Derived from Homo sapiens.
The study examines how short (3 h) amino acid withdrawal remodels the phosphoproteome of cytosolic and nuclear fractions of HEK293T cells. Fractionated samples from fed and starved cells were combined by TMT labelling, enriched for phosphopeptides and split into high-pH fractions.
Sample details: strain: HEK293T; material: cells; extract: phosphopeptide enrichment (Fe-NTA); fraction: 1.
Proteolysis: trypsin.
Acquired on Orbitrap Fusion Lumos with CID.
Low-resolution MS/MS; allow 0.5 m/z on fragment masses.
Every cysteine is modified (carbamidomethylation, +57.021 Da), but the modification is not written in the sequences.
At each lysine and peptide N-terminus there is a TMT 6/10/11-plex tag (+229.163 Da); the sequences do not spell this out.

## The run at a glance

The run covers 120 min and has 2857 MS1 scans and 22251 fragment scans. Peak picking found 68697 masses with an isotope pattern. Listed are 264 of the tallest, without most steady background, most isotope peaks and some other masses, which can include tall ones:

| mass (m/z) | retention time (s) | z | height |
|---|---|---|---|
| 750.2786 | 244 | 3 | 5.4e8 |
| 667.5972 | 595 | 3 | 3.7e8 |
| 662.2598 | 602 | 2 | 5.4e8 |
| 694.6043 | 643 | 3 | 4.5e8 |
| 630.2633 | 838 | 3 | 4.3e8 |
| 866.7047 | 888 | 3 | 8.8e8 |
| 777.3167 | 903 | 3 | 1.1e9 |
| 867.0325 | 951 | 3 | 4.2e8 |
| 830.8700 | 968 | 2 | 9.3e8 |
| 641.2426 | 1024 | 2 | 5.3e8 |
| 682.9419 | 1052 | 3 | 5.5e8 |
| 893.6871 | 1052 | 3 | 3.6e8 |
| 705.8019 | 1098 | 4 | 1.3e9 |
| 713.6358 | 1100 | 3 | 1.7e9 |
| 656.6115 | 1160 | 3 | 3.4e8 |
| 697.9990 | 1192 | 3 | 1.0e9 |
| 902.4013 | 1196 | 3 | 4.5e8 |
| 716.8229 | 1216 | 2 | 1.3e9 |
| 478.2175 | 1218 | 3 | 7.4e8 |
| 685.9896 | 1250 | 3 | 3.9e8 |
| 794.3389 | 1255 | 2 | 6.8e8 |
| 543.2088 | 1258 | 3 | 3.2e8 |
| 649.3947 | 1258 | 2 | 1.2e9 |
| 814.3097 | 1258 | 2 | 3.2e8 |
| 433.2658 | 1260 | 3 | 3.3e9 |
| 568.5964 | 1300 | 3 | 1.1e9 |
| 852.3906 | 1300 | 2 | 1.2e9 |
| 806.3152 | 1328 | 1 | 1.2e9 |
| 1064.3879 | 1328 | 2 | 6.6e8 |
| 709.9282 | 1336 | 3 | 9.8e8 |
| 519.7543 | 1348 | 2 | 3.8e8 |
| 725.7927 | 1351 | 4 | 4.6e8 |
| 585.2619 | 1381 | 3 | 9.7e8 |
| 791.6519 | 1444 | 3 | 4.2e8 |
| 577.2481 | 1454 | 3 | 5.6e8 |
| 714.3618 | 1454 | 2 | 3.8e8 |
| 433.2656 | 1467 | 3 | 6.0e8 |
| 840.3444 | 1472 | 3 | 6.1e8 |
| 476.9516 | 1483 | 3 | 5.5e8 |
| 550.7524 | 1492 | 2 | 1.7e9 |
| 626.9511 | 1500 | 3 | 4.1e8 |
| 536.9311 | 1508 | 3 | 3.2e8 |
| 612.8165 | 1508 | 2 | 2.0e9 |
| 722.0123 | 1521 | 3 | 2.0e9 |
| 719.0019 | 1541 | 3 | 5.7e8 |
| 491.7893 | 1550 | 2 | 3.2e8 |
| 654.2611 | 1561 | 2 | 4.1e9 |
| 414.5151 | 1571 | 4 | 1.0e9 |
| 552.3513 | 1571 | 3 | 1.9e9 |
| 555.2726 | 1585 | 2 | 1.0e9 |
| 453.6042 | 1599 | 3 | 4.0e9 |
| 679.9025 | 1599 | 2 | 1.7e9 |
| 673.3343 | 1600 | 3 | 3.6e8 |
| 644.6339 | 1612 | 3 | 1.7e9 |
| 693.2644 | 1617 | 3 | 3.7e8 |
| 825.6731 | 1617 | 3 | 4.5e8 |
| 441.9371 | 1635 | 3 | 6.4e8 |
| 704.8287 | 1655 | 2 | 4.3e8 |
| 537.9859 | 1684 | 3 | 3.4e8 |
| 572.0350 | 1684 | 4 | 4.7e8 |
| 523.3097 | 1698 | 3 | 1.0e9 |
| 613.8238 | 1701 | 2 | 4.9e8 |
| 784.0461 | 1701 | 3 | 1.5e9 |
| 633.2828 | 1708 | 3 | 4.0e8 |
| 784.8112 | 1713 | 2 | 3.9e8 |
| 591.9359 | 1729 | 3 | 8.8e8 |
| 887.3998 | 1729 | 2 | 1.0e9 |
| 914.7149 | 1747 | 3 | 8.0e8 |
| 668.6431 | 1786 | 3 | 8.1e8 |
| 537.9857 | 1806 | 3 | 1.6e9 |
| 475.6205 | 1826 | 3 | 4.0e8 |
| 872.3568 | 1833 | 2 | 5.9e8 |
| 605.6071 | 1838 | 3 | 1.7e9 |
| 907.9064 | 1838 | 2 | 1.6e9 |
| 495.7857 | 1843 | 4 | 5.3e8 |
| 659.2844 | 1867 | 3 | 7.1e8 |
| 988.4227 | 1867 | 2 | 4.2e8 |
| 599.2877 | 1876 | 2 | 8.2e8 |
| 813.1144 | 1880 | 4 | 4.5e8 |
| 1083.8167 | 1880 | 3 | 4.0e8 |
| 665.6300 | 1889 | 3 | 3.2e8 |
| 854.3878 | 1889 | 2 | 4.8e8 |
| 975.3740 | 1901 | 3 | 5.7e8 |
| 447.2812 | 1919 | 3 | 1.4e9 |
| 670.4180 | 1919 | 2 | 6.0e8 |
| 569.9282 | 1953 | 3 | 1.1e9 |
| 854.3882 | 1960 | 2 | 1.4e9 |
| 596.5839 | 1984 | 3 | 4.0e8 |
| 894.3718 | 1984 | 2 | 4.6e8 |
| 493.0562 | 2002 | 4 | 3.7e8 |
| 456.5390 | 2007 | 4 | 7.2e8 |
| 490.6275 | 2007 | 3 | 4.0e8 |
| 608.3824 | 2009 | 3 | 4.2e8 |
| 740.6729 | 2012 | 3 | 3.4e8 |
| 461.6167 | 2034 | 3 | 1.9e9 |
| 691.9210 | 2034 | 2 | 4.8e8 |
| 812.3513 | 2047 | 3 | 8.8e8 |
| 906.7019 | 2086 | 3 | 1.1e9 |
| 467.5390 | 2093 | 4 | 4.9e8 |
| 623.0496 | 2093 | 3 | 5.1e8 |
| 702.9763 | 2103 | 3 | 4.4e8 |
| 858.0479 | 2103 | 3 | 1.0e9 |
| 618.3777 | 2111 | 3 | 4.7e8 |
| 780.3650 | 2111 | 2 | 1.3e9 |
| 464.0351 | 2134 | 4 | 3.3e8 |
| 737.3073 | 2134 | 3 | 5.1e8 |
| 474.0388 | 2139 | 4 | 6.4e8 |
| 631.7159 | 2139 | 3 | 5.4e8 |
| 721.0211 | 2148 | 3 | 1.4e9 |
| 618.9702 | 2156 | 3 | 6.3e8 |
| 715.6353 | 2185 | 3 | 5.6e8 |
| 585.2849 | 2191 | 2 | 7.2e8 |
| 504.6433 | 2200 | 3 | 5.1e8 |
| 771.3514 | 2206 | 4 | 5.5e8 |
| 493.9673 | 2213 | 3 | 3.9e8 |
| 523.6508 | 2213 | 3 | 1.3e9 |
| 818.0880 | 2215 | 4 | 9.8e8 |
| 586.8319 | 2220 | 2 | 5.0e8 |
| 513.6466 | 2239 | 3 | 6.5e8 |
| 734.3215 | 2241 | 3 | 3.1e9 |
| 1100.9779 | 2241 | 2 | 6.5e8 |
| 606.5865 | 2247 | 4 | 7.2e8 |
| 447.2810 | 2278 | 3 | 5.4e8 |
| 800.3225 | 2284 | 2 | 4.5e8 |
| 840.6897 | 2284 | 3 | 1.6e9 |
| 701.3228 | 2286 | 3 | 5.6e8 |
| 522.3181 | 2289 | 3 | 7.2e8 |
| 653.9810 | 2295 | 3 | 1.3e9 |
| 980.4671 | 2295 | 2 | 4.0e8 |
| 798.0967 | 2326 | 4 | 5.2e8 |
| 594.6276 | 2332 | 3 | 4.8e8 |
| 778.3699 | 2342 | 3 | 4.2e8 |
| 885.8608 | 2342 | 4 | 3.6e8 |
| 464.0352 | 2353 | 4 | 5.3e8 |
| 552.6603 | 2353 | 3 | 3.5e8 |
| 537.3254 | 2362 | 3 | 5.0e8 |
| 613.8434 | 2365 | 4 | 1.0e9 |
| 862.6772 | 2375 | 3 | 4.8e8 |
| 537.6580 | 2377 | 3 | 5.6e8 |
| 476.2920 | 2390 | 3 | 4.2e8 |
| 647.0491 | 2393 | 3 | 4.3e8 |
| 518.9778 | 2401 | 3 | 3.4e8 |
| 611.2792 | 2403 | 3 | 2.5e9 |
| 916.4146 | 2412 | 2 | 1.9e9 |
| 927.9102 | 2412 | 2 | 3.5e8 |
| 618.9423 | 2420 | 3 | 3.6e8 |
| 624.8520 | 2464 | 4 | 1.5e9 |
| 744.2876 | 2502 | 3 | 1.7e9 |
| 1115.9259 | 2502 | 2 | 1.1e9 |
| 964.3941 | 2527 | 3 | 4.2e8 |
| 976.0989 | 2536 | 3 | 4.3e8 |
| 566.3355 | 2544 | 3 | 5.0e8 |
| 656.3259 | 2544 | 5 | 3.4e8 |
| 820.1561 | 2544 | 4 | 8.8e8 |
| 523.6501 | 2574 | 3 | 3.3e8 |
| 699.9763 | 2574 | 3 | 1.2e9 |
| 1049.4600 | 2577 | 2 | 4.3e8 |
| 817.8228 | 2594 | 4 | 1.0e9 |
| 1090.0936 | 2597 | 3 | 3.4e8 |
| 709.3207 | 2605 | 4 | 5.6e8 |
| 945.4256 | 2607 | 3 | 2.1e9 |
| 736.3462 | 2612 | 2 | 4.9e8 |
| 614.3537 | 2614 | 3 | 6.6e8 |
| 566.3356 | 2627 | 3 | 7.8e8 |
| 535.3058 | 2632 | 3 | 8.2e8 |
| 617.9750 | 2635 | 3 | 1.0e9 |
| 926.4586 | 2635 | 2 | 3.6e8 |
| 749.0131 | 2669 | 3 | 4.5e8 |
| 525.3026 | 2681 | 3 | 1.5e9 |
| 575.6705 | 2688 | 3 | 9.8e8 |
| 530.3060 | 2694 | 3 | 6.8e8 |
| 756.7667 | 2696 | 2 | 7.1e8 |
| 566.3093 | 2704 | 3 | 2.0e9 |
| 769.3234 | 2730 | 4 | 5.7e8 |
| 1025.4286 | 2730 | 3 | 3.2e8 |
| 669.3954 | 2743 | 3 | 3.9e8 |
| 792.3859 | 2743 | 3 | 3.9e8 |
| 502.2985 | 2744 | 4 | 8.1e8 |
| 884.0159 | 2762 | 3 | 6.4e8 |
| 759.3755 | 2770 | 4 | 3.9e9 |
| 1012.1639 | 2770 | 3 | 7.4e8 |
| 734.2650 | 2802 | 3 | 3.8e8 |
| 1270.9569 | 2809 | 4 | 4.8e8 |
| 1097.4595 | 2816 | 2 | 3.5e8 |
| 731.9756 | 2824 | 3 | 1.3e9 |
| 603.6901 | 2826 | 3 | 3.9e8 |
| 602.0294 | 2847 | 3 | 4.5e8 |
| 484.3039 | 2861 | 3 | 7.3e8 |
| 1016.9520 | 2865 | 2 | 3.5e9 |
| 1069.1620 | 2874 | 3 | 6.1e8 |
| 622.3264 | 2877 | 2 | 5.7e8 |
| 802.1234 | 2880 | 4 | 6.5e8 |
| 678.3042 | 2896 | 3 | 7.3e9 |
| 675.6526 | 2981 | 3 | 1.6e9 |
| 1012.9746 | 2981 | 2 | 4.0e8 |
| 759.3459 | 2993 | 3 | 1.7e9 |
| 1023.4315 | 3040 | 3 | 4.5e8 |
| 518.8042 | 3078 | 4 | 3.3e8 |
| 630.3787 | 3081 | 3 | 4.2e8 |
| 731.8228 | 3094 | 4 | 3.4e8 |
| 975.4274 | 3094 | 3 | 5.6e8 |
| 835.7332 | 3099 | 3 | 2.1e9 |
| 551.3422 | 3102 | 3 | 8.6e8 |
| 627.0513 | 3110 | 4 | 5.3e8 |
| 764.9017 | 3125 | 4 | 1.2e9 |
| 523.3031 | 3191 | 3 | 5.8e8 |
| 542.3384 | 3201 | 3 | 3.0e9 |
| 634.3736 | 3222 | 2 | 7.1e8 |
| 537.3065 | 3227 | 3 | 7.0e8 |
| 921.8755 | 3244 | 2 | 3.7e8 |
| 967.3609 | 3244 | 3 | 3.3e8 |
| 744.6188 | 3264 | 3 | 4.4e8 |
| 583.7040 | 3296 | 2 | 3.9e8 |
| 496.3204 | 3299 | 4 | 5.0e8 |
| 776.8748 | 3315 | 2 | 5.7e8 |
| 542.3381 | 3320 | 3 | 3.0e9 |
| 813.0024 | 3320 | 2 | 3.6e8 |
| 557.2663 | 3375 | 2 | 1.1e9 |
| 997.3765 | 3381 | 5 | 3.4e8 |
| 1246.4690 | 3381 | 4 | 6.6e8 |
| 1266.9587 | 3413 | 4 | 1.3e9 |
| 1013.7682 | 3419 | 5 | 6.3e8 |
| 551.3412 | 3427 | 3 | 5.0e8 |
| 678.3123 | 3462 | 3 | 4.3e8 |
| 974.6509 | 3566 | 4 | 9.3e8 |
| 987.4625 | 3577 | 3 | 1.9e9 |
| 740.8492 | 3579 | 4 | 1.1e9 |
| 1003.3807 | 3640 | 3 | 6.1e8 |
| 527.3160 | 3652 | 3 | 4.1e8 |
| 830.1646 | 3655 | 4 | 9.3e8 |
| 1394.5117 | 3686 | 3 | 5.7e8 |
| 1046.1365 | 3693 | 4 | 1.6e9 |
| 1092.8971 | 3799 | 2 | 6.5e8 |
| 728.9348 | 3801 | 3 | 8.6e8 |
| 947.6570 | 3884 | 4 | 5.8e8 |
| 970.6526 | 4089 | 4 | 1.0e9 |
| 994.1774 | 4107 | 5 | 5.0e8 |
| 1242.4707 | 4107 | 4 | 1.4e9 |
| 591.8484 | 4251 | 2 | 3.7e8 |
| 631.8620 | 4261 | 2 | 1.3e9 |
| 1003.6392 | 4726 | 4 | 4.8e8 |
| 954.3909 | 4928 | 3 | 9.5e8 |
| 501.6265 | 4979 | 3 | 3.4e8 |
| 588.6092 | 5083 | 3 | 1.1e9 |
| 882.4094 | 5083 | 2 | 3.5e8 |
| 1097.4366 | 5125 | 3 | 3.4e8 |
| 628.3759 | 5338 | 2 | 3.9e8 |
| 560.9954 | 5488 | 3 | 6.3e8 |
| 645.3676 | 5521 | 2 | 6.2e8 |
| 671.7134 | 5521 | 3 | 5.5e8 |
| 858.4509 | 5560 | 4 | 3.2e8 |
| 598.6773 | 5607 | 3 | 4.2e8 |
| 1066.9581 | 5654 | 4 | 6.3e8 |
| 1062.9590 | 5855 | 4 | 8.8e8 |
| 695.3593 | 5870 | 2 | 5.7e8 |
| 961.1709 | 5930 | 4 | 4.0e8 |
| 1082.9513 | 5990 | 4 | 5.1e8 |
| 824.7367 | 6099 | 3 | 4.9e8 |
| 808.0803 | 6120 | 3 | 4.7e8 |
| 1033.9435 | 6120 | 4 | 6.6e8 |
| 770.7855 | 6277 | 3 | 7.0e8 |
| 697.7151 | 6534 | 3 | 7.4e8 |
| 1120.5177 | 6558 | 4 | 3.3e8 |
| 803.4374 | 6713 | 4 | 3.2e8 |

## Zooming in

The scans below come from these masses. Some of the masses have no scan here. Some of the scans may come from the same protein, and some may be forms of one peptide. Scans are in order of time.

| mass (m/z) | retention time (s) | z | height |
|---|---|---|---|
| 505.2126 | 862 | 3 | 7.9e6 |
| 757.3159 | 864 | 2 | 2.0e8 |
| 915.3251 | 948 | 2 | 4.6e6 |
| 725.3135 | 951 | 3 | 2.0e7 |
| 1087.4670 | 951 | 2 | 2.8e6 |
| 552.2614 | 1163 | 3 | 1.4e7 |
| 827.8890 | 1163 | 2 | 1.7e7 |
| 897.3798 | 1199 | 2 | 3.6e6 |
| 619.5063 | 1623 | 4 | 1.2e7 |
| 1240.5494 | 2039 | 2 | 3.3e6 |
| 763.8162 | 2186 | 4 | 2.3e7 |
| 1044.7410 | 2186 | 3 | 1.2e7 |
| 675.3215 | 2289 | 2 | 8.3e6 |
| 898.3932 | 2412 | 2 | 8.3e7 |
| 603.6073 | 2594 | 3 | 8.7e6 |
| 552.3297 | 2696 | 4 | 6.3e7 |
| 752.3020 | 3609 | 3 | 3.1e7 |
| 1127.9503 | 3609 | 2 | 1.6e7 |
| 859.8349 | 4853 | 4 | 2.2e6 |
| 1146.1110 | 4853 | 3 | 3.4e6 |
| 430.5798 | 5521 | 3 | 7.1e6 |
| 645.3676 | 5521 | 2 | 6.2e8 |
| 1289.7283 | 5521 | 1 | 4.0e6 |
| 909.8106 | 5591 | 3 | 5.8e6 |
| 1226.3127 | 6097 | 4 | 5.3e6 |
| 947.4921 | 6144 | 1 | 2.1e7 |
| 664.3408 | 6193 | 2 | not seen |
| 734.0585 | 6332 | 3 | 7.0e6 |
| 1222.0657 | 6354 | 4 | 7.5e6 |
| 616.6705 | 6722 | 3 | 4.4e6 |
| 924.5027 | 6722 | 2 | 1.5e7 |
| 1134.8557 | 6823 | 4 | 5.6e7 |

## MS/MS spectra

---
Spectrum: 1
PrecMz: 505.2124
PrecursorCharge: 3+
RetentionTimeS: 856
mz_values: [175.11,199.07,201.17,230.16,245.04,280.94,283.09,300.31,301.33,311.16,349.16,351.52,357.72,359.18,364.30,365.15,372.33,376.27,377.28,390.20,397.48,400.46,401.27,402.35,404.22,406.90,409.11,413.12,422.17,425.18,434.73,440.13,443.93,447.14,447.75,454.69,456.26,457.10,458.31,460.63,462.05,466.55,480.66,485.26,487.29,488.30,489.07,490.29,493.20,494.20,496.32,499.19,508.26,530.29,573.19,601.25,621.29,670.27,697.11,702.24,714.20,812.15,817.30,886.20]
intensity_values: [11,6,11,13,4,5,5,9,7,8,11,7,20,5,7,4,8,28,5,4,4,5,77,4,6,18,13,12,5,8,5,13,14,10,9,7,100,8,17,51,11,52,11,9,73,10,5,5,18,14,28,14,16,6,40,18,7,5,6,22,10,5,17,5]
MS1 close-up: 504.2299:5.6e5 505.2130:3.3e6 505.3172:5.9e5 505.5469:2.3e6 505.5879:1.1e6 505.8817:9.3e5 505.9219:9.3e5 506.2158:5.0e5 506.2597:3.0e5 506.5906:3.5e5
Putative IDs:
1. EVDEDS(+79.97)EPER (confidence 99%)
From: Ubiquitin carboxyl-terminal hydrolase 39 (USP39, Q53GS9)
Fragment matches: y1 175.11, y3(2+) 201.17, y5-98(2+) 300.31, y5(2+) 349.16, y6-98(2+) 357.72, b1 359.18, y3 401.27, y3 13C 402.35, y6(2+) 406.90, b5(2+) 409.11, y7-98(2+) 422.17, b2-18 440.13, b6-98(2+) 443.93, b2 458.31, prec-18(3+) 499.19, b7-98(2+) 508.26, y4 530.29, b3 573.19, b9-98(2+) 621.29, b9(2+) 670.27, y5 697.11, b4 702.24, y6-98 714.20, y6 812.15, b5 817.30, b6-98 886.20

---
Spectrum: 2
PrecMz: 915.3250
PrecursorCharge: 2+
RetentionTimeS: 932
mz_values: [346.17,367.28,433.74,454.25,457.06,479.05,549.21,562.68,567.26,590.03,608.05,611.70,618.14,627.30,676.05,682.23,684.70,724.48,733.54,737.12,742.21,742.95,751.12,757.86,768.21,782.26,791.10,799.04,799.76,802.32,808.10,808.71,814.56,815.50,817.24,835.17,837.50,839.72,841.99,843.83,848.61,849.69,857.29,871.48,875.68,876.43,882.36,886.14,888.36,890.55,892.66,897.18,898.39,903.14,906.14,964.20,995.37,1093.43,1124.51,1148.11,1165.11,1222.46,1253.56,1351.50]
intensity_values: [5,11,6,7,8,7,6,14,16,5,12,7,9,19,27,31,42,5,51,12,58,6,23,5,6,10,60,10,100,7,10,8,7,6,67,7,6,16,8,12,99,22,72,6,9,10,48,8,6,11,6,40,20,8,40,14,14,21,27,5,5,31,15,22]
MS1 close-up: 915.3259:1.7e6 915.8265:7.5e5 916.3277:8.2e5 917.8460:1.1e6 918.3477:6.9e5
Putative IDs:
1. HSLDS(+79.97)DEEEDDDD (confidence 99%)
From: CD2 antigen cytoplasmic tail-binding protein 2 (CD2BP2, O95400)
Fragment matches: y3-18 346.17, b1 367.28, b6-98(2+) 433.74, b2 454.25, y4 479.05, b3-18 549.21, b8-98(2+) 562.68, b3 567.26, y5 608.05, b8(2+) 611.70, b9-98(2+) 627.30, b4 682.23, b10-98(2+) 684.70, y6 737.12, b11-98(2+) 742.21, b12-98(2+) 799.76, prec-18(2+) 906.14, b7-98 995.37, b7 1093.43, b8-98 1124.51, y9 1148.11, b8 1222.46, b9-98 1253.56, b9 1351.50

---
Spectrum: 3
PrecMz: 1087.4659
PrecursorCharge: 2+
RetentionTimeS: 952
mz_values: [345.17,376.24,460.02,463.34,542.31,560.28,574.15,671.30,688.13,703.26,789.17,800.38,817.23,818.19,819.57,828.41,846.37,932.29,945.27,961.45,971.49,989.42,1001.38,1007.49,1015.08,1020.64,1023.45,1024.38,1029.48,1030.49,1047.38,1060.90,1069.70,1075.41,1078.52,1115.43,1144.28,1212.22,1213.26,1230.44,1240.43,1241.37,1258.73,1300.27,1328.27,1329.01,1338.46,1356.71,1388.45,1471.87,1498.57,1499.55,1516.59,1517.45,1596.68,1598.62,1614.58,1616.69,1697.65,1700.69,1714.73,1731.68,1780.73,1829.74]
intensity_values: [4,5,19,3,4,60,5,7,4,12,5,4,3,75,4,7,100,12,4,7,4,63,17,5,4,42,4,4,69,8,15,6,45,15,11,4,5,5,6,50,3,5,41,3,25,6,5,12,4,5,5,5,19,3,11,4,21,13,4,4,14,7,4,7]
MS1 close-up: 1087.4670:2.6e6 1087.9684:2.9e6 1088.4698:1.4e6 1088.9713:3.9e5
Putative IDs:
1. DDNEDNS(+79.97)NDGTQPSK (confidence 99%)
From: PHD finger protein 10 (PHF10, Q8WUB8)
Fragment matches: b1 345.17, y1 376.24, b2 460.02, y2 463.34, y3-18 542.31, y3 560.28, b3 574.15, y4-17 671.30, b4 703.26, b5-18 800.38, b5 818.19, y6-18 828.41, y6 846.37, b6 932.29, y7 961.45, b7-98 1001.38, y8 1075.41, prec-18(2+) 1078.52, b8-98 1115.43, b8 1213.26, b9-98 1230.44, y10-98 1258.73, b9 1328.27, y10-18 1338.46, y10 1356.71, b11-98 1388.45, b12-98 1516.59, b12-98 13C 1517.45, b12-18 1596.68, b12 1614.58, y13-98 1616.69, y13-17 1697.65, b14-98 1700.69, y13 1714.73, y14-98 1731.68, b14-18 1780.73, y14 1829.74

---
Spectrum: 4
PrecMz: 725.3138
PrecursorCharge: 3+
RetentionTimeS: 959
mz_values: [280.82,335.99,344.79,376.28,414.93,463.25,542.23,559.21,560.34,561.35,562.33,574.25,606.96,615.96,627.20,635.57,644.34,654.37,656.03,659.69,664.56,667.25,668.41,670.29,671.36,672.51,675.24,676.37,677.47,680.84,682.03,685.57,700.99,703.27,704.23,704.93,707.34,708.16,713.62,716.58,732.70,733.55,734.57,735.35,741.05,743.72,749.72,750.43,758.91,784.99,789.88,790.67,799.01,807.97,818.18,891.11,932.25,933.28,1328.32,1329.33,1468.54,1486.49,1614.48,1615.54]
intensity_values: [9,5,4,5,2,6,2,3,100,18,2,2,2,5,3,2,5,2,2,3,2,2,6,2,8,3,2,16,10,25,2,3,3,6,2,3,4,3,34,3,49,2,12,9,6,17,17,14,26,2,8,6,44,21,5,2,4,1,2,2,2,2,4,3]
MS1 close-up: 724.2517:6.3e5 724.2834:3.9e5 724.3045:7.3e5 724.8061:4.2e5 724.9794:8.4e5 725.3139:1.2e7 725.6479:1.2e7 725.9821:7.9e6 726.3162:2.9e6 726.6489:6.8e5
The same neutral mass as scan 3, at another charge and at about the same time. Shared peaks include scan 3's b4, b5, b6, b9, b12, y1, y2 and y3.
Putative IDs:
1. DDNEDNS(+79.97)NDGTQPSK (confidence 99%)
From: PHD finger protein 10 (PHF10, Q8WUB8)
Fragment matches: y3(2+) 280.82, y4(2+) 344.79, y1 376.28, y2 463.25, y3-18 542.23, y3 560.34, y3 13C 561.35, b3 574.25, b9-98(2+) 615.96, b10-98(2+) 644.34, y4-17 671.36, y4-17 13C 672.51, b4 703.27, b4 13C 704.23, b11-18(2+) 734.57, b11(2+) 743.72, b12-98(2+) 758.91, b12-18(2+) 799.01, b12(2+) 807.97, b5 818.18, b6 932.25, b6 13C 933.28, b9 1328.32, b9 13C 1329.33, b11 1486.49, b12 1614.48, b12 13C 1615.54

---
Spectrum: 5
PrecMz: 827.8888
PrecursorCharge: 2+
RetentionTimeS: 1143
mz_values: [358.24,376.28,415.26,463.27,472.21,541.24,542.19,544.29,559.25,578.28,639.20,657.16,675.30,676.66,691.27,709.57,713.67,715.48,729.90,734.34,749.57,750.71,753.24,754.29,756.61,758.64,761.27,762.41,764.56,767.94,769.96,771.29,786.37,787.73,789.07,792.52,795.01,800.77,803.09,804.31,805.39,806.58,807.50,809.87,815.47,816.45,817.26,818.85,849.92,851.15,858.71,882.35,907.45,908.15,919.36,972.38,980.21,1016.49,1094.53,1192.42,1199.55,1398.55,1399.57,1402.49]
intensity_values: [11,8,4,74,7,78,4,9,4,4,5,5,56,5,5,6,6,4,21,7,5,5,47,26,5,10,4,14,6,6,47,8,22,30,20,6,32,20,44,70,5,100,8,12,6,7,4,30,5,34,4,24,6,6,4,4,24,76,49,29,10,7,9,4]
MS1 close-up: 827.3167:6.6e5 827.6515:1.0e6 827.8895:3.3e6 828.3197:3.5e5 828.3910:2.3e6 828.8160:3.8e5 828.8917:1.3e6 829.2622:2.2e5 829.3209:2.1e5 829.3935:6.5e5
Putative IDs:
1. QGGS(+79.97)PDEPDSK (confidence 99%)
From: A-kinase anchor protein 8-like (AKAP8L, Q9ULX6)
Fragment matches: b1 or y1-18 358.24, y1 376.28, b2 415.26, y2 463.27, b3 472.21, b4-98 541.24, b4-98 13C 542.19, y3 578.28, b4 639.20, y4 675.30, b6-98 753.24, b6-98 13C 754.29, y5-18 786.37, y5 804.31, y5 13C 805.39, prec-18(2+) 818.85, b6 851.15, b7-98 882.35, y6 919.36, b7 980.21, y7 1016.49, b9-98 1094.53, b9 1192.42, y10-98 1199.55

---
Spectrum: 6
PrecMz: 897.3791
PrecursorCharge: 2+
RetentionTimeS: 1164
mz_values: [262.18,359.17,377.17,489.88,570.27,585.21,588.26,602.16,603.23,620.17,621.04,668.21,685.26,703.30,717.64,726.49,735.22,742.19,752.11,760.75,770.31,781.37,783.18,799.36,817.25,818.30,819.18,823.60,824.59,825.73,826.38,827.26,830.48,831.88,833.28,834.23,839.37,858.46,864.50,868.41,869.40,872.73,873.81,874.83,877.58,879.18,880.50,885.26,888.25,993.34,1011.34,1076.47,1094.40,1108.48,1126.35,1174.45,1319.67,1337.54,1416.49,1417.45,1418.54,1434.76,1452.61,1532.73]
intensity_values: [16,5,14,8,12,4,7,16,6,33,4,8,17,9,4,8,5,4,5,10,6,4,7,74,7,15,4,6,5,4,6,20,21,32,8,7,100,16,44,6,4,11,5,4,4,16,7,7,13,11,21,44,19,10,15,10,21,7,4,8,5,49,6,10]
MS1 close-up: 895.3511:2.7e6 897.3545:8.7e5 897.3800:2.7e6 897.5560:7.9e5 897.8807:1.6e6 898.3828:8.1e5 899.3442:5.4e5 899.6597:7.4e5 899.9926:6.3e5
Putative IDs:
1. S(+79.97)RDDLYDQDDSR (confidence 99%)
From: Lipolysis-stimulated lipoprotein receptor (LSR, Q86X29)
Fragment matches: y2 262.18, y3 377.17, b3-98 570.27, y5-18 602.16, y5 620.17, y5 13C 621.04, b3 668.21, b4-98 685.26, y6 735.22, b4 783.18, a5 868.41, b5-17 879.18, prec-18(2+) 888.25, y8-18 993.34, y8 1011.34, b7-98 1076.47, y9 1126.35, b7 1174.45, b9-98 1319.67, b9 1417.45, b9 13C 1418.54, b10 1532.73

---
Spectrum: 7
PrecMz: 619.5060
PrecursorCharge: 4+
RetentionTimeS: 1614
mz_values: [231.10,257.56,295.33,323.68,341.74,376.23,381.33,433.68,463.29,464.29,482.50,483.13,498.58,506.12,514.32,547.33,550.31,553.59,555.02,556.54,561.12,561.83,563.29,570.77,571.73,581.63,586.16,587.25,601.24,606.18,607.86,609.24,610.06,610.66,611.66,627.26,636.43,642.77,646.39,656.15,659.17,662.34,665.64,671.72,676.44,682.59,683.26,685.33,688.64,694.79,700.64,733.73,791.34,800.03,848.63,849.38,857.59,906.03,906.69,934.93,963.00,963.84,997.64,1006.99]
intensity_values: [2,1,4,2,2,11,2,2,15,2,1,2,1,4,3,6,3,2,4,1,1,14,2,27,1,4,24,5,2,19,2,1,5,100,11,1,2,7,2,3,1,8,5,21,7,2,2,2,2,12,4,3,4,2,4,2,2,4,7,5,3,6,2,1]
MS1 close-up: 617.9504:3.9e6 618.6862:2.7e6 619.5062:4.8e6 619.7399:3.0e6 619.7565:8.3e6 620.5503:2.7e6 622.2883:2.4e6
Putative IDs:
1. HSLDS(+79.97)DEEEDDDDGGSSK (confidence 90%)
2. HS(+79.97)LDSDEEEDDDDGGSSK (confidence 10%)
From: CD2 antigen cytoplasmic tail-binding protein 2 (CD2BP2, O95400)
Fragment matches for the leading candidate: b4(2+) 341.74, y1 376.23, y2 463.29, y2 13C 464.29, b7(2+) 547.33, y3 550.31, b9(2+) 676.44, b10(2+) 733.73, b11(2+) 791.34, b5 849.38, y15-98(2+) 906.03, b14(2+) 934.93

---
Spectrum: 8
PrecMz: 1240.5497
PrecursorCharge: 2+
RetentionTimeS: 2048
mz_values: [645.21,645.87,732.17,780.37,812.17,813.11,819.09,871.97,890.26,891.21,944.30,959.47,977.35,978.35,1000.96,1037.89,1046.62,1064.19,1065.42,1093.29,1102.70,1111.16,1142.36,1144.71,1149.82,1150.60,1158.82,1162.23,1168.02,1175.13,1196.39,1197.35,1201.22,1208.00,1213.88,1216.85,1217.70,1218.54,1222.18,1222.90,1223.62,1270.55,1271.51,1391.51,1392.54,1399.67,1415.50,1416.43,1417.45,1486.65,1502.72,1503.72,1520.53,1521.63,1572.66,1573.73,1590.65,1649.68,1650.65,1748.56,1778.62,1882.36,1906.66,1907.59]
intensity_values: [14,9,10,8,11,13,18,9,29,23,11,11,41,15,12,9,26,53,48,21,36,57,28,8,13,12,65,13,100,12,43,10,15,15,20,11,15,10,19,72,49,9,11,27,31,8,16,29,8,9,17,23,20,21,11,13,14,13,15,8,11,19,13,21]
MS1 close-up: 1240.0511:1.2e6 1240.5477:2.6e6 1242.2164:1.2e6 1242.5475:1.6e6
Putative IDs:
1. EGGGDSSASSPTEEEQEQGEIGA (confidence 90%)
From: MARCKS-related protein (MARCKSL1, P49006)
Fragment matches: b5 645.21, b6 732.17, b8 890.26, b9 977.35, b9 13C 978.35, b10 1064.19, b13 1391.51, y13-17 1399.67, y13 1416.43, y13 13C 1417.45, b14 1520.53, b14 13C 1521.63, y15 1590.65, b15 1649.68, b15 13C 1650.65, y17 1748.56, b17 1906.66

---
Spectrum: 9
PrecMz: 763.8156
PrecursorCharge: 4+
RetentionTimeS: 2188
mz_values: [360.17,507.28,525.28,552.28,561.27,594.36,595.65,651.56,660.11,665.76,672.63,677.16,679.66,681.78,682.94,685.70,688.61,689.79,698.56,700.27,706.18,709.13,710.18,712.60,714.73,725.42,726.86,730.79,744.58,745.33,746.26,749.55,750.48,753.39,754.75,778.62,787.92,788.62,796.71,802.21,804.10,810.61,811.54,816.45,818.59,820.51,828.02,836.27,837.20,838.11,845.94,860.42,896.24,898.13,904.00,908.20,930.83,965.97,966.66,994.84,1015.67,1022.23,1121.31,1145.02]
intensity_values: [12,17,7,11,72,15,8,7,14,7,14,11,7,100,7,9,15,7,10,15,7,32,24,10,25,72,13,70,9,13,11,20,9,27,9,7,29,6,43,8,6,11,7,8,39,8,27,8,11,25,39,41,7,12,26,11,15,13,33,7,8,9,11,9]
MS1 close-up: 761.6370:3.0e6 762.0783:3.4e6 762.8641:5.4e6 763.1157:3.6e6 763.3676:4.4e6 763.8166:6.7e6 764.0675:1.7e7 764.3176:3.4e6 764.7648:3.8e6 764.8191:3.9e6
Putative IDs:
1. GTSDSSSGNVS(+79.97)EGESPPDSQEDSFQGR (confidence 65%)
2. GTSDSSS(+79.97)GNVSEGESPPDSQEDSFQGR (confidence 10%)
3. GTSDSS(+79.97)SGNVSEGESPPDSQEDSFQGR (confidence 10%)
From: PHD finger protein 10 (PHF10, Q8WUB8)
Fragment matches for the leading candidate: y3 360.17, y4 507.28, b10(2+) 561.27, y5 594.36, b5 677.16, y12(2+) 681.78, y6 709.13, y13(2+) 725.42, b14-98(2+) 753.39, b15-98(2+) 796.71, b14(2+) 802.21, y15(2+) 818.59, y7-18 820.51, b15(2+) 845.94, y17(2+) or y8 966.66, b19-98(2+) 994.84, y21(2+) 1145.02

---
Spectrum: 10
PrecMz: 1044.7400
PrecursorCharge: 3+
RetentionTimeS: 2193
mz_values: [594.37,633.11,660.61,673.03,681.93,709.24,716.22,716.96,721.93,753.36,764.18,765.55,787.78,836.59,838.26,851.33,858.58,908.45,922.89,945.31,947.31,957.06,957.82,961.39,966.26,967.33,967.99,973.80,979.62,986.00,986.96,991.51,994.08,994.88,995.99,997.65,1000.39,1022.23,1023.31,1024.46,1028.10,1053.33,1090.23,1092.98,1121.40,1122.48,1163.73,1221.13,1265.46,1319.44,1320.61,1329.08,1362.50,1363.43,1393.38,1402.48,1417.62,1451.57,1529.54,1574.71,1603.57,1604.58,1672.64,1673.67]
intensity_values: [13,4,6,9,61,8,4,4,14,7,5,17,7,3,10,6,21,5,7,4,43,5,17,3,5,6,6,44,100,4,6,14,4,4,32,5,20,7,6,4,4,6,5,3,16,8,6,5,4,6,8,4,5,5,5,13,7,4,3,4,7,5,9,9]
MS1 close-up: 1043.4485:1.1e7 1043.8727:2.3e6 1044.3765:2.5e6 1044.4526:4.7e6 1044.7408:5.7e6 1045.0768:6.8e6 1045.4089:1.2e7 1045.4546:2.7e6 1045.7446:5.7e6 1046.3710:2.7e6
Putative IDs:
1. GTSDSSSGNVS(+79.97)EGES(+79.97)PPDSQEDSFQGR (confidence 95%)
From: PHD finger protein 10 (PHF10, Q8WUB8)
Fragment matches: y5 594.37, y12(2+) 681.93, y6 709.24, y13-98(2+) 716.22, b14-98(2+) 753.36, b6 764.18, y13(2+) 765.55, y7 838.26, b7 851.33, y15(2+) 858.58, b8 908.45, y16(2+) 922.89, y17-98(2+) 957.82, y8 966.26, b17-18(2+) 973.80, b18-98(2+) 991.51, b9 1022.23, b9 13C 1023.31, y9 1053.33, b10 1121.40, b10 13C 1122.48, b22-98(2+) 1221.13, y11 1265.46, b12-98 1319.44, y12 1362.50, y12 13C 1363.43, b25-98(2+) 1402.48, b12 1417.62, y13 1529.54, b14 1603.57, b14 13C 1604.58, b15-98 1672.64, b15-98 13C 1673.67

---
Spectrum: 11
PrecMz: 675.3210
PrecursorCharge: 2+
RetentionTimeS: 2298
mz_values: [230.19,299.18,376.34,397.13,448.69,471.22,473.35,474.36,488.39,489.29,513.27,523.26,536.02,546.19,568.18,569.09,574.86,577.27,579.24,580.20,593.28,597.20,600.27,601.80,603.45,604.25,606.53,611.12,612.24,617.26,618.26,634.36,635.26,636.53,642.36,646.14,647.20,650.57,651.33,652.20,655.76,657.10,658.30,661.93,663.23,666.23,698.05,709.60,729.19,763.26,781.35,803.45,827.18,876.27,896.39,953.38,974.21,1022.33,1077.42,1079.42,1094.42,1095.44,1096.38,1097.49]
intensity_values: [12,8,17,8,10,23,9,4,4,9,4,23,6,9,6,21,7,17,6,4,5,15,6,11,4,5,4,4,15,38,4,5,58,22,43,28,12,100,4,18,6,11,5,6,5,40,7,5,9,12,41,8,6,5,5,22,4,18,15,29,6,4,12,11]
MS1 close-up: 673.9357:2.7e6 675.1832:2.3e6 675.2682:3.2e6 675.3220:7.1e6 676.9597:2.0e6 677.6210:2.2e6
Putative IDs:
1. S(+79.97)GDEEFK (confidence 99%)
From: A-kinase anchor protein 8 (AKAP8, O43823)
Fragment matches: y1 376.34, b1 397.13, y5(2+) 448.69, b3-98 471.22, y2 523.26, b3 569.09, b4-98 600.27, y3-18 634.36, y3-17 635.26, y3 652.20, prec-18(2+) 666.23, b4 698.05, b5-98 729.19, y4-18 763.26, y4 781.35, b5 827.18, b6-98 876.27, y5 896.39, y6 953.38, b6 974.21

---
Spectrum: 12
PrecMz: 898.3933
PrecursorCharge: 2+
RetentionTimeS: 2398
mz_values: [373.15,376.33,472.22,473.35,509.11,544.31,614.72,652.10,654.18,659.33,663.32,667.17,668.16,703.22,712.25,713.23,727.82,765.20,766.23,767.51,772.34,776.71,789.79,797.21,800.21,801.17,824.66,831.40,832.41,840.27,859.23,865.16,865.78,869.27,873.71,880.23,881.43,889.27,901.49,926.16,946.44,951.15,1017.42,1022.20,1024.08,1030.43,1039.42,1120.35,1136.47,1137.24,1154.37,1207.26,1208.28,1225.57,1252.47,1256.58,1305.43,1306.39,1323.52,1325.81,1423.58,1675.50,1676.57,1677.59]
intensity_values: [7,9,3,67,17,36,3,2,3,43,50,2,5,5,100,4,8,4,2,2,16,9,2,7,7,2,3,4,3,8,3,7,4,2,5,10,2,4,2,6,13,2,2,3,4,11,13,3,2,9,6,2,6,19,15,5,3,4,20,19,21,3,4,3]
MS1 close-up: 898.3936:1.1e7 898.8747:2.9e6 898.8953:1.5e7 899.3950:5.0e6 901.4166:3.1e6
Putative IDs: no reliable match

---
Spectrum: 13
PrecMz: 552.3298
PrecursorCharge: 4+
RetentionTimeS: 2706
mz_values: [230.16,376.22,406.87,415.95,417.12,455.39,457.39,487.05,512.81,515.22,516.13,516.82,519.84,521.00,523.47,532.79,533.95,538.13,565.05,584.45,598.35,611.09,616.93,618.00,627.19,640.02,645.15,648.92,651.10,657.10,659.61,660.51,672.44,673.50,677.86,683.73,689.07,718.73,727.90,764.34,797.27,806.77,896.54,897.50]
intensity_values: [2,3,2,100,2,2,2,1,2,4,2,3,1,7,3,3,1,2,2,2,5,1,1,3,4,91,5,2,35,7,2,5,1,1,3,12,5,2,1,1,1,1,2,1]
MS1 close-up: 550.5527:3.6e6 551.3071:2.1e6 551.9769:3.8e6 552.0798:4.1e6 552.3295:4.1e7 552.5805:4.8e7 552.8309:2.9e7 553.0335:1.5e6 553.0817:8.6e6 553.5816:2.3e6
Putative IDs:
1. GEVPPKET(+79.97)PKK (confidence 60%)
From: MARCKS-related protein (MARCKSL1, P49006), if the peptide is right
Fragment matches: y1 376.22, y3(2+) or b2 415.95, b3 515.22, b3 13C 516.13, b7(2+) 598.35, b8-98(2+) 640.02

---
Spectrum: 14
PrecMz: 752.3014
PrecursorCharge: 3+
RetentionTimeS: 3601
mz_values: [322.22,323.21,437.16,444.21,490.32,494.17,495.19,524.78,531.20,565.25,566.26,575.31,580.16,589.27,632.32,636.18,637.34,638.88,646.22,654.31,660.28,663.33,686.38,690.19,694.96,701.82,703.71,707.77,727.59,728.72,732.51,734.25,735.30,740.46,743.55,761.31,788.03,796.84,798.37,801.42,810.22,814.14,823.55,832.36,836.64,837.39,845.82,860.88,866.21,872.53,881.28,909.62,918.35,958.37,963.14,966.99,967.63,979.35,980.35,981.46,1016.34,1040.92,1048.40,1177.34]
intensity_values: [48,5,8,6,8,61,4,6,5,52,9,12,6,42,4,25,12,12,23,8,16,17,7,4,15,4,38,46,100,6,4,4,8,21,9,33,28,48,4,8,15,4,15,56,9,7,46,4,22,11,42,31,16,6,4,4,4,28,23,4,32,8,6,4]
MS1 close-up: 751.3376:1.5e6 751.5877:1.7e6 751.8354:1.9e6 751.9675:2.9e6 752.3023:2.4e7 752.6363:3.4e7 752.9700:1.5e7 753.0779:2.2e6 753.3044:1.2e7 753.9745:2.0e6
Putative IDs:
1. VDSEGDFS(+79.97)ENDDAAGDFR (confidence 99%)
From: A-kinase anchor protein 8 (AKAP8, O43823)
Fragment matches: y2 322.22, y3 437.16, b2 444.21, b7(2+) or y9(2+) 490.32, y4 494.17, y4 13C 495.19, b3 531.20, y5 565.25, y5 13C 566.26, b9-98(2+) 589.27, a4 632.32, y6 636.18, y6 13C 637.34, y11(2+) 638.88, b10-98(2+) 646.22, b4 660.28, y12-98(2+) 663.33, b10-18(2+) 686.38, y7-17 734.25, b12-98(2+) 761.31, b13-98(2+) 796.84, y14(2+) 798.37, b12-18(2+) 801.42, b12(2+) 810.22, b6 832.36, b13(2+) 845.82, b15-98(2+) 860.88, y8 866.21, b14-18(2+) 872.53, b14(2+) 881.28, b15(2+) 909.62, b16-98(2+) 918.35, b16-18(2+) 958.37, b7 979.35, b17(2+) 1040.92, b8-98 1048.40

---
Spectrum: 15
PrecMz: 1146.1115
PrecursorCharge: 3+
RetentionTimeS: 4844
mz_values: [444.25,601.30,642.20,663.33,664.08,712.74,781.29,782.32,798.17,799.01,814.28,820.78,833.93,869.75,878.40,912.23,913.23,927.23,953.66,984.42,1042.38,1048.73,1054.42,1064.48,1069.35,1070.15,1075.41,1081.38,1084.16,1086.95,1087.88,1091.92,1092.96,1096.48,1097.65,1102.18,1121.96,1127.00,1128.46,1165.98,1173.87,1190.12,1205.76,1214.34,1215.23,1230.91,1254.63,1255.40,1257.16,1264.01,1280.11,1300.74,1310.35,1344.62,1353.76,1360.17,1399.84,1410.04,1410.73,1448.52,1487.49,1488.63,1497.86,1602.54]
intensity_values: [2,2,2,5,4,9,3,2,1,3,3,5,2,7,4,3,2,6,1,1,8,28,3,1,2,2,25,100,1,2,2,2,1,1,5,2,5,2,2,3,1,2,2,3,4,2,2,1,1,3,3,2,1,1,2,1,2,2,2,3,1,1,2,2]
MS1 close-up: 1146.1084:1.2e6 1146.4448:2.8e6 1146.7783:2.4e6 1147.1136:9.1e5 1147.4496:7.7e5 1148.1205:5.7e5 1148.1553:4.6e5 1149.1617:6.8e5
Putative IDs:
1. VDS(+79.97)EGDFS(+79.97)ENDDAAGDFRS(+79.97)GDEEFK (confidence 95%)
From: A-kinase anchor protein 8 (AKAP8, O43823)
Fragment matches: b2 444.25, y9-98(2+) 663.33, y9(2+) 712.74, y4 781.29, y4 13C 782.32, b6-98 814.28, y12(2+) 833.93, y14(2+) 927.23, b7-17 1042.38, y19-98(2+) 1214.34, y11-98 1497.86

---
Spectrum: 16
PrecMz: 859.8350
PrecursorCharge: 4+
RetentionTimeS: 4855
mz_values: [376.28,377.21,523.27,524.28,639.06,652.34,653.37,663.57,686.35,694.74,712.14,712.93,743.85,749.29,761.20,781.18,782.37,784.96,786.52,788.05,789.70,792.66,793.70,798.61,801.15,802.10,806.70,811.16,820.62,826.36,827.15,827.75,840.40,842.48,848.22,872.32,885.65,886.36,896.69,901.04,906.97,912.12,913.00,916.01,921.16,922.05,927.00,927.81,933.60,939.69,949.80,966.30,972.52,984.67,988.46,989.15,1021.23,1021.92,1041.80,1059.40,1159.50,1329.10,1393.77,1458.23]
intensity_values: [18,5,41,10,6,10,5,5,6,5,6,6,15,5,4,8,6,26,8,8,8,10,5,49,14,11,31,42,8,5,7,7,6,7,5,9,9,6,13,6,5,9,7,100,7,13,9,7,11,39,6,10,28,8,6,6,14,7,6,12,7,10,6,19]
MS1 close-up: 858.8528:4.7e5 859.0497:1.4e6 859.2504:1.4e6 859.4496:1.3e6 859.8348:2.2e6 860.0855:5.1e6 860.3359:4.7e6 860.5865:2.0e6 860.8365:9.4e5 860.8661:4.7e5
Compared with scan 11, this peptide measures about 2086.68 Da heavier. Recurring here: scan 11's y1, y2 and y3.
Putative IDs:
1. VDS(+79.97)EGDFS(+79.97)ENDDAAGDFRS(+79.97)GDEEFK (confidence 85%)
From: A-kinase anchor protein 8 (AKAP8, O43823)
Fragment matches: y1 376.28, y1 13C 377.21, y2 523.27, y2 13C 524.28, y3 652.34, y3 13C 653.37, b11-98(2+) 743.85, y11-98(2+) 749.29, y12-98(2+) 784.96, y11(2+) 798.61, b12-98(2+) 801.15, y13-98(2+) 820.62, b14-98(2+) 872.32, b13(2+) 885.65, b15-98(2+) 901.04, y14(2+) 927.00, b15(2+) 949.80, y15(2+) 984.67, b7 1059.40

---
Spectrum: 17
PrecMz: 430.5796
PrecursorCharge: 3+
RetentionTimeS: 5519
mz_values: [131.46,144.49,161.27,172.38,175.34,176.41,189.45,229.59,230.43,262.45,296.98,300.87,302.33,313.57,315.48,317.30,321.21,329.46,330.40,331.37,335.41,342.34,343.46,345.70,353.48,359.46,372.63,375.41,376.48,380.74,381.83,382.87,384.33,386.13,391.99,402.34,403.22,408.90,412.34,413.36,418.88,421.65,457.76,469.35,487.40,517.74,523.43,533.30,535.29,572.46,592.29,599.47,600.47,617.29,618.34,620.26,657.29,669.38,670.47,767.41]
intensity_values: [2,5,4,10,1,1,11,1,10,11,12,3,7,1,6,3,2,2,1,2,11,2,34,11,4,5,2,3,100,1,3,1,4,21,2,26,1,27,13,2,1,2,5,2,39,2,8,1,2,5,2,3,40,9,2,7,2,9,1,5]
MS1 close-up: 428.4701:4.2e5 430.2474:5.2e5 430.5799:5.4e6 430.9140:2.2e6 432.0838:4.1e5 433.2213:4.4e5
Putative IDs:
1. LSGLS(+79.97)FK (confidence 99%)
From: MARCKS-related protein (MARCKSL1, P49006)
Fragment matches: b1(2+) 172.38, y2(2+) 262.45, y3-98(2+) 296.98, b4(2+) 300.87, b5-98(2+) 335.41, b1 343.46, y3(2+) 345.70, y4-98(2+) 353.48, b5-18(2+) 375.41, y1 376.48, y5-98(2+) 381.83, b5(2+) 384.33, a2 or y4(2+) 402.34, b6-98(2+) 408.90, b2-18 412.34, b2-18 13C 413.36, b6(2+) 457.76, b3 487.40, y2 523.43, b4 600.47, b5 767.41

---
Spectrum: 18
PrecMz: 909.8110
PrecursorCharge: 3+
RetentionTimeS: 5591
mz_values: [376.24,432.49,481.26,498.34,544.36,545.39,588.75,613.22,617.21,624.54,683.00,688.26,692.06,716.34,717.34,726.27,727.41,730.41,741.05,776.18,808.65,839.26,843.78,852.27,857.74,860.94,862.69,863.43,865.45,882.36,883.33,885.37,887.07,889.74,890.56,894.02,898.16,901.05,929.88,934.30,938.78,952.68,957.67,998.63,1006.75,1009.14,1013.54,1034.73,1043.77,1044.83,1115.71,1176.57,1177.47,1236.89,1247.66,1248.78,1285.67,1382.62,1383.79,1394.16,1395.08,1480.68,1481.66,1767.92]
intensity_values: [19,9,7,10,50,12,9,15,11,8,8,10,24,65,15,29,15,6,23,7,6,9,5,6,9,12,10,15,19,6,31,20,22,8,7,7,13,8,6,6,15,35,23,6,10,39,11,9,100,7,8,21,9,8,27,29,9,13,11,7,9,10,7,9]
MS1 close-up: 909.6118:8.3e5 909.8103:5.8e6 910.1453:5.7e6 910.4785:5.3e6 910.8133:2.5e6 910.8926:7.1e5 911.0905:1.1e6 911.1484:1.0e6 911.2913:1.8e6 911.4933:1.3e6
Putative IDs:
1. AATSGVPSIYAPSTYAHLS(+79.97)PAK (confidence 99%)
From: Lipolysis-stimulated lipoprotein receptor (LSR, Q86X29)
Fragment matches: y1 376.24, y6-98(2+) 432.49, y6(2+) 481.26, y3 544.36, y3 13C 545.39, b10(2+) 588.75, b5 617.21, b11(2+) 624.54, y11-98(2+) 692.06, b6 or b13(2+) 716.34, y11(2+) 741.05, y12(2+) 776.18, y13(2+) 857.74, y6-98 863.43, y14-98(2+) 865.45, b8-18 882.36, b17(2+) 952.68, y16(2+) 1006.75, b18(2+) 1009.14, b9 1013.54, b19-98(2+) 1043.77, b10 or b21(2+) 1176.57, b11 1247.66, y10-98 1285.67, y11 1480.68, y11 13C 1481.66

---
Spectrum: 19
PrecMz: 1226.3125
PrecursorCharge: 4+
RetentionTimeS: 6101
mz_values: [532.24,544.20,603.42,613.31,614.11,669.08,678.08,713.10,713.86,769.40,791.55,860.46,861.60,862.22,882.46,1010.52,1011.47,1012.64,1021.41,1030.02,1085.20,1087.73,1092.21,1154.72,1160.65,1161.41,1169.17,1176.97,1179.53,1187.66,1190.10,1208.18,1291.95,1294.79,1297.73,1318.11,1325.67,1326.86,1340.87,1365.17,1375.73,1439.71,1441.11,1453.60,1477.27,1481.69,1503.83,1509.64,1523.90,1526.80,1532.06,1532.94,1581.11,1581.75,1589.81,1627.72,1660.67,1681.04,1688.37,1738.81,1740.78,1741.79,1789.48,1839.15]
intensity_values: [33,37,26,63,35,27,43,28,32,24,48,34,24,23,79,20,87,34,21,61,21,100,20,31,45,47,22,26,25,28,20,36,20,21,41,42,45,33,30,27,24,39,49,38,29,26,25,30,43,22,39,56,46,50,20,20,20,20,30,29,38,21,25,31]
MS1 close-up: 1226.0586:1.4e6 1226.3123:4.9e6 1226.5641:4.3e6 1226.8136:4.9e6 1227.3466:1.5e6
Putative IDs:
1. LSNPQIEWQNSTIDS(+79.97)EDGEQFDNM(+15.99)TDGVAEPMHGSLAGVK via the M+1 peak (confidence 75%)
2. LSNPQIEWQNST(+79.97)IDSEDGEQFDNM(+15.99)TDGVAEPMHGSLAGVK via the M+1 peak (confidence 10%)
3. LSNPQIEWQNS(+79.97)TIDSEDGEQFDNM(+15.99)TDGVAEPMHGSLAGVK via the M+1 peak (confidence 10%)
From: Activity-dependent neuroprotector homeobox protein (ADNP, Q9H2P0)
Fragment matches for the leading candidate: y3 532.24, b3 544.20, y4 603.42, y10(2+) or a4 613.31, b5 769.40, y14(2+) 791.55, y7 860.46, y7 13C 861.60, b6 882.46, b7 1011.47, b7 13C 1012.64, y18(2+) 1030.02, y28(3+) 1092.21, y30(3+) 1154.72, y20(2+) 1161.41, b8-18 1179.53, y33(3+) 1297.73, y23(2+) 1318.11, b9 1325.67, b9 13C 1326.86, y34(3+) 1340.87, y24(2+) 1375.73, b10 1439.71, y37(3+) 1453.60, b24-98(2+) 1503.83, b11-17 1509.64, y26(2+) 1523.90, b11 1526.80, y27-98(2+) 1532.06, y27(2+) 1581.11, y14 1581.75, b12 1627.72, b26(2+) 1660.67, y29(2+) 1688.37, b28(2+) 1738.81, b13 1740.78, b13 13C 1741.79, b30(2+) 1839.15

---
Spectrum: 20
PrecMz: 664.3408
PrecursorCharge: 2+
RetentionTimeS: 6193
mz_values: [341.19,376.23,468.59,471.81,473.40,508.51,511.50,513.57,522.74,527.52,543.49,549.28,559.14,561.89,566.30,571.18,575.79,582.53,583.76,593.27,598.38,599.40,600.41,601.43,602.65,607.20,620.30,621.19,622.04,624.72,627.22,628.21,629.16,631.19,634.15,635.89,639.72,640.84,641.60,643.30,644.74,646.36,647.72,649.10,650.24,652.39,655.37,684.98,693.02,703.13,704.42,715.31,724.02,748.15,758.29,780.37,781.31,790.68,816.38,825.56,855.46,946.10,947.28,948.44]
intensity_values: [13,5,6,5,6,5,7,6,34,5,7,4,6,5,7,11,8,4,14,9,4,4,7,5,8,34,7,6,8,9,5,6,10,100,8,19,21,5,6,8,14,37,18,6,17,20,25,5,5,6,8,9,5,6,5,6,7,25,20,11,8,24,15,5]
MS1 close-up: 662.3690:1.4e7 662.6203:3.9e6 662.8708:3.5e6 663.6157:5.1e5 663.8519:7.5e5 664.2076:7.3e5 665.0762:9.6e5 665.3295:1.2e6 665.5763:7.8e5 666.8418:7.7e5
Putative IDs: no peptide assigned

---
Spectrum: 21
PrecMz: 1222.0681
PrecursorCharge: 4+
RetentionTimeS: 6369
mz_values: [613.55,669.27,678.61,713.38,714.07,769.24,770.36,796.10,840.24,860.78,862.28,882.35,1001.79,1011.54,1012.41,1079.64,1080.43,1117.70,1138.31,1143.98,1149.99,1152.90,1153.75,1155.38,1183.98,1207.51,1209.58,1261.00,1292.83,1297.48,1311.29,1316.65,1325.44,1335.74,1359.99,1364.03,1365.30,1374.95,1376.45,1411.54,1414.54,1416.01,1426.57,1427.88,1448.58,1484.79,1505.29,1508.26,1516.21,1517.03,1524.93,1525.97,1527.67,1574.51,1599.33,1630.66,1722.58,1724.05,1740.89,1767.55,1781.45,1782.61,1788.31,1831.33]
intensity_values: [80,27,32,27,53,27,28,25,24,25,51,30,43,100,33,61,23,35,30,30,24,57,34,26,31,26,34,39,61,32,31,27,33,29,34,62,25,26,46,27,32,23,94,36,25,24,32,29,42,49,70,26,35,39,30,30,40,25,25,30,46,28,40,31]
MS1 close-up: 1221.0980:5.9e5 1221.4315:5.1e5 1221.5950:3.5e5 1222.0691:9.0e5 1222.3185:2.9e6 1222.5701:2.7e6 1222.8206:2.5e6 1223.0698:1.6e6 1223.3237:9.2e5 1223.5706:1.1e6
Putative IDs:
1. LSNPQIEWQNSTIDS(+79.97)EDGEQFDNMTDGVAEPMHGSLAGVK (confidence 40%)
2. LSNPQIEWQNS(+79.97)TIDSEDGEQFDNMTDGVAEPMHGSLAGVK (confidence 25%)
3. LSNPQIEWQNST(+79.97)IDSEDGEQFDNMTDGVAEPMHGSLAGVK (confidence 15%)
4. LSNPQIEWQNSTIDSEDGEQFDNMT(+79.97)DGVAEPMHGSLAGVK (confidence 10%)
From: Activity-dependent neuroprotector homeobox protein (ADNP, Q9H2P0)
Fragment matches for the leading candidate: y10(2+) 613.55, y12(2+) 713.38, y20(3+) or b5 769.24, y7 860.78, b6 882.35, b7 1011.54, b7 13C 1012.41, y19(2+) 1079.64, y20(2+) 1152.90, y36(3+) 1416.01, y13 1524.93, y13 13C 1525.97, y30(2+) 1724.05, b13 1740.89

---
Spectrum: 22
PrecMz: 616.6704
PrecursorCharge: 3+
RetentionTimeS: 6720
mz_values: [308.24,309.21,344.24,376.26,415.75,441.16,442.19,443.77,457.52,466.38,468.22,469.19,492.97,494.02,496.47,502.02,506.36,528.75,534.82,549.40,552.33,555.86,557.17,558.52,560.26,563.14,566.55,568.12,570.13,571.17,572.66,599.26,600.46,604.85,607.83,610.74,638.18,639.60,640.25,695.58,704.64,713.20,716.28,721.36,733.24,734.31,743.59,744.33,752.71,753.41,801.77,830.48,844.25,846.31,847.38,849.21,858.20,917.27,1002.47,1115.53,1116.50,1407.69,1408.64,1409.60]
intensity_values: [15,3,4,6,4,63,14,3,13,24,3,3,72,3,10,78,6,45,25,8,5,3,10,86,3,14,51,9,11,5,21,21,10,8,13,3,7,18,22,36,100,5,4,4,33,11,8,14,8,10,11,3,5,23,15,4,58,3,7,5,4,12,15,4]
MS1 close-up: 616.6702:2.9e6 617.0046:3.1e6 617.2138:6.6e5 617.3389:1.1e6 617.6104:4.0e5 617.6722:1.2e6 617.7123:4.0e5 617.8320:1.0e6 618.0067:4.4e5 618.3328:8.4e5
Putative IDs:
1. YLPLNTALYEPPLD (confidence 90%)
From: PHD finger protein 10 (PHF10, Q8WUB8)
Fragment matches: y3 344.24, y4 441.16, y4 13C 442.19, b6(2+) 466.38, b7-18(2+) 492.97, b7(2+) 502.02, b2 506.36, b8-18(2+) 549.40, y5-18 552.33, b8(2+) 558.52, y5 570.13, y5 13C 571.17, prec-18(3+) 610.74, b9(2+) 640.25, b10-18(2+) 695.58, b10(2+) 704.64, b4 716.28, y6 733.24, y6 13C 734.31, b11-18(2+) or b11-17(2+) 744.33, b11(2+) 753.41, b12(2+) 801.77, b5 830.48, y7 846.31, y7 13C 847.38, b13(2+) 858.20, y8 917.27, b7 1002.47, b8 1115.53, b8 13C 1116.50, b10 1407.69

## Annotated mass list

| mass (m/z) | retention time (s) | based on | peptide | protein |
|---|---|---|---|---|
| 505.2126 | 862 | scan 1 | EVDEDS(+79.97)EPER | USP39 |
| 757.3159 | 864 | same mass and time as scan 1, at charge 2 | EVDEDS(+79.97)EPER | USP39 |
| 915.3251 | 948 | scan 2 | HSLDS(+79.97)DEEEDDDD | CD2BP2 |
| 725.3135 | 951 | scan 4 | DDNEDNS(+79.97)NDGTQPSK | PHF10 |
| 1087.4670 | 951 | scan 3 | DDNEDNS(+79.97)NDGTQPSK | PHF10 |
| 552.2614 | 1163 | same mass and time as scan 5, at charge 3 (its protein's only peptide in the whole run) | QGGS(+79.97)PDEPDSK | AKAP8L (rests on one peptide) |
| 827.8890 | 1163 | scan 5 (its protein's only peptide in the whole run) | QGGS(+79.97)PDEPDSK | AKAP8L (rests on one peptide) |
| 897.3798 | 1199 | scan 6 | S(+79.97)RDDLYDQDDSR | LSR |
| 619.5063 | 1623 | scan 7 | HSLDS(+79.97)DEEEDDDDGGSSK (site uncertain) | CD2BP2 |
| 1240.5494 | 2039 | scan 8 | EGGGDSSASSPTEEEQEQGEIGA | MARCKSL1 |
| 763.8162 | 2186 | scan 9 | GTSDSSSGNVS(+79.97)EGESPPDSQEDSFQGR (site uncertain) | PHF10 |
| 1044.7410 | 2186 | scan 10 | GTSDSSSGNVS(+79.97)EGES(+79.97)PPDSQEDSFQGR | PHF10 |
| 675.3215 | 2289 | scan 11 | S(+79.97)GDEEFK | AKAP8 |
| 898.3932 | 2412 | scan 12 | unknown | - |
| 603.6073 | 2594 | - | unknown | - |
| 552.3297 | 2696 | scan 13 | GEVPPKET(+79.97)PKK (uncertain) | MARCKSL1, if the peptide is right |
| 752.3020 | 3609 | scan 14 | VDSEGDFS(+79.97)ENDDAAGDFR | AKAP8 |
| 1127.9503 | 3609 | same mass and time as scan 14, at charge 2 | VDSEGDFS(+79.97)ENDDAAGDFR | AKAP8 |
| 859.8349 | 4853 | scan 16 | VDS(+79.97)EGDFS(+79.97)ENDDAAGDFRS(+79.97)GDEEFK | AKAP8 |
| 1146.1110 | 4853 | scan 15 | VDS(+79.97)EGDFS(+79.97)ENDDAAGDFRS(+79.97)GDEEFK | AKAP8 |
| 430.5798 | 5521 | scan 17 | LSGLS(+79.97)FK | MARCKSL1 |
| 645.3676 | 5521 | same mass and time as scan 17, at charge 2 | LSGLS(+79.97)FK | MARCKSL1 |
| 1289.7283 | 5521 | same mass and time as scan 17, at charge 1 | LSGLS(+79.97)FK | MARCKSL1 |
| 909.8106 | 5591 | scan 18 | AATSGVPSIYAPSTYAHLS(+79.97)PAK | LSR |
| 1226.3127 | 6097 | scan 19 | LSNPQIEWQNSTIDS(+79.97)EDGEQFDNM(+15.99)TDGVAEPMHGSLAGVK via the M+1 peak (site uncertain) | ADNP |
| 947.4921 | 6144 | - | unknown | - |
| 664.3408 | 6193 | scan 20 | unknown | - |
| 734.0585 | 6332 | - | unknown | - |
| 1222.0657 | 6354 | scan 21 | LSNPQIEWQNSTIDS(+79.97)EDGEQFDNMTDGVAEPMHGSLAGVK (site uncertain) | ADNP |
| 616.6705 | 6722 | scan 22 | YLPLNTALYEPPLD | PHF10 |
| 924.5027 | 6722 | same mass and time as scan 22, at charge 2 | YLPLNTALYEPPLD | PHF10 |
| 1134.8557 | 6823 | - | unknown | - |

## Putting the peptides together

- Scans 2 and 7: 2 peptides of CD2 antigen cytoplasmic tail-binding protein 2 (CD2BP2, O95400). These scans cover residues 45-62 of its 341 residues.
- Scans 3, 4, 9, 10 and 22: 3 peptides of PHD finger protein 10 (PHF10, Q8WUB8). These scans cover residues 30-44, 276-289 and 317-343 of its 498 residues.
- Scans 6 and 18: 2 peptides of Lipolysis-stimulated lipoprotein receptor (LSR, Q86X29). These scans cover residues 314-335 and 530-541 of its 649 residues.
- Scans 8 and 17: 2 peptides of MARCKS-related protein (MARCKSL1, P49006). These scans cover residues 100-106 and 111-133 of its 195 residues. Scan 13 may belong here too.
- Scans 11, 14, 15 and 16: 3 peptides of A-kinase anchor protein 8 (AKAP8, O43823). These scans cover residues 321-345 of its 692 residues.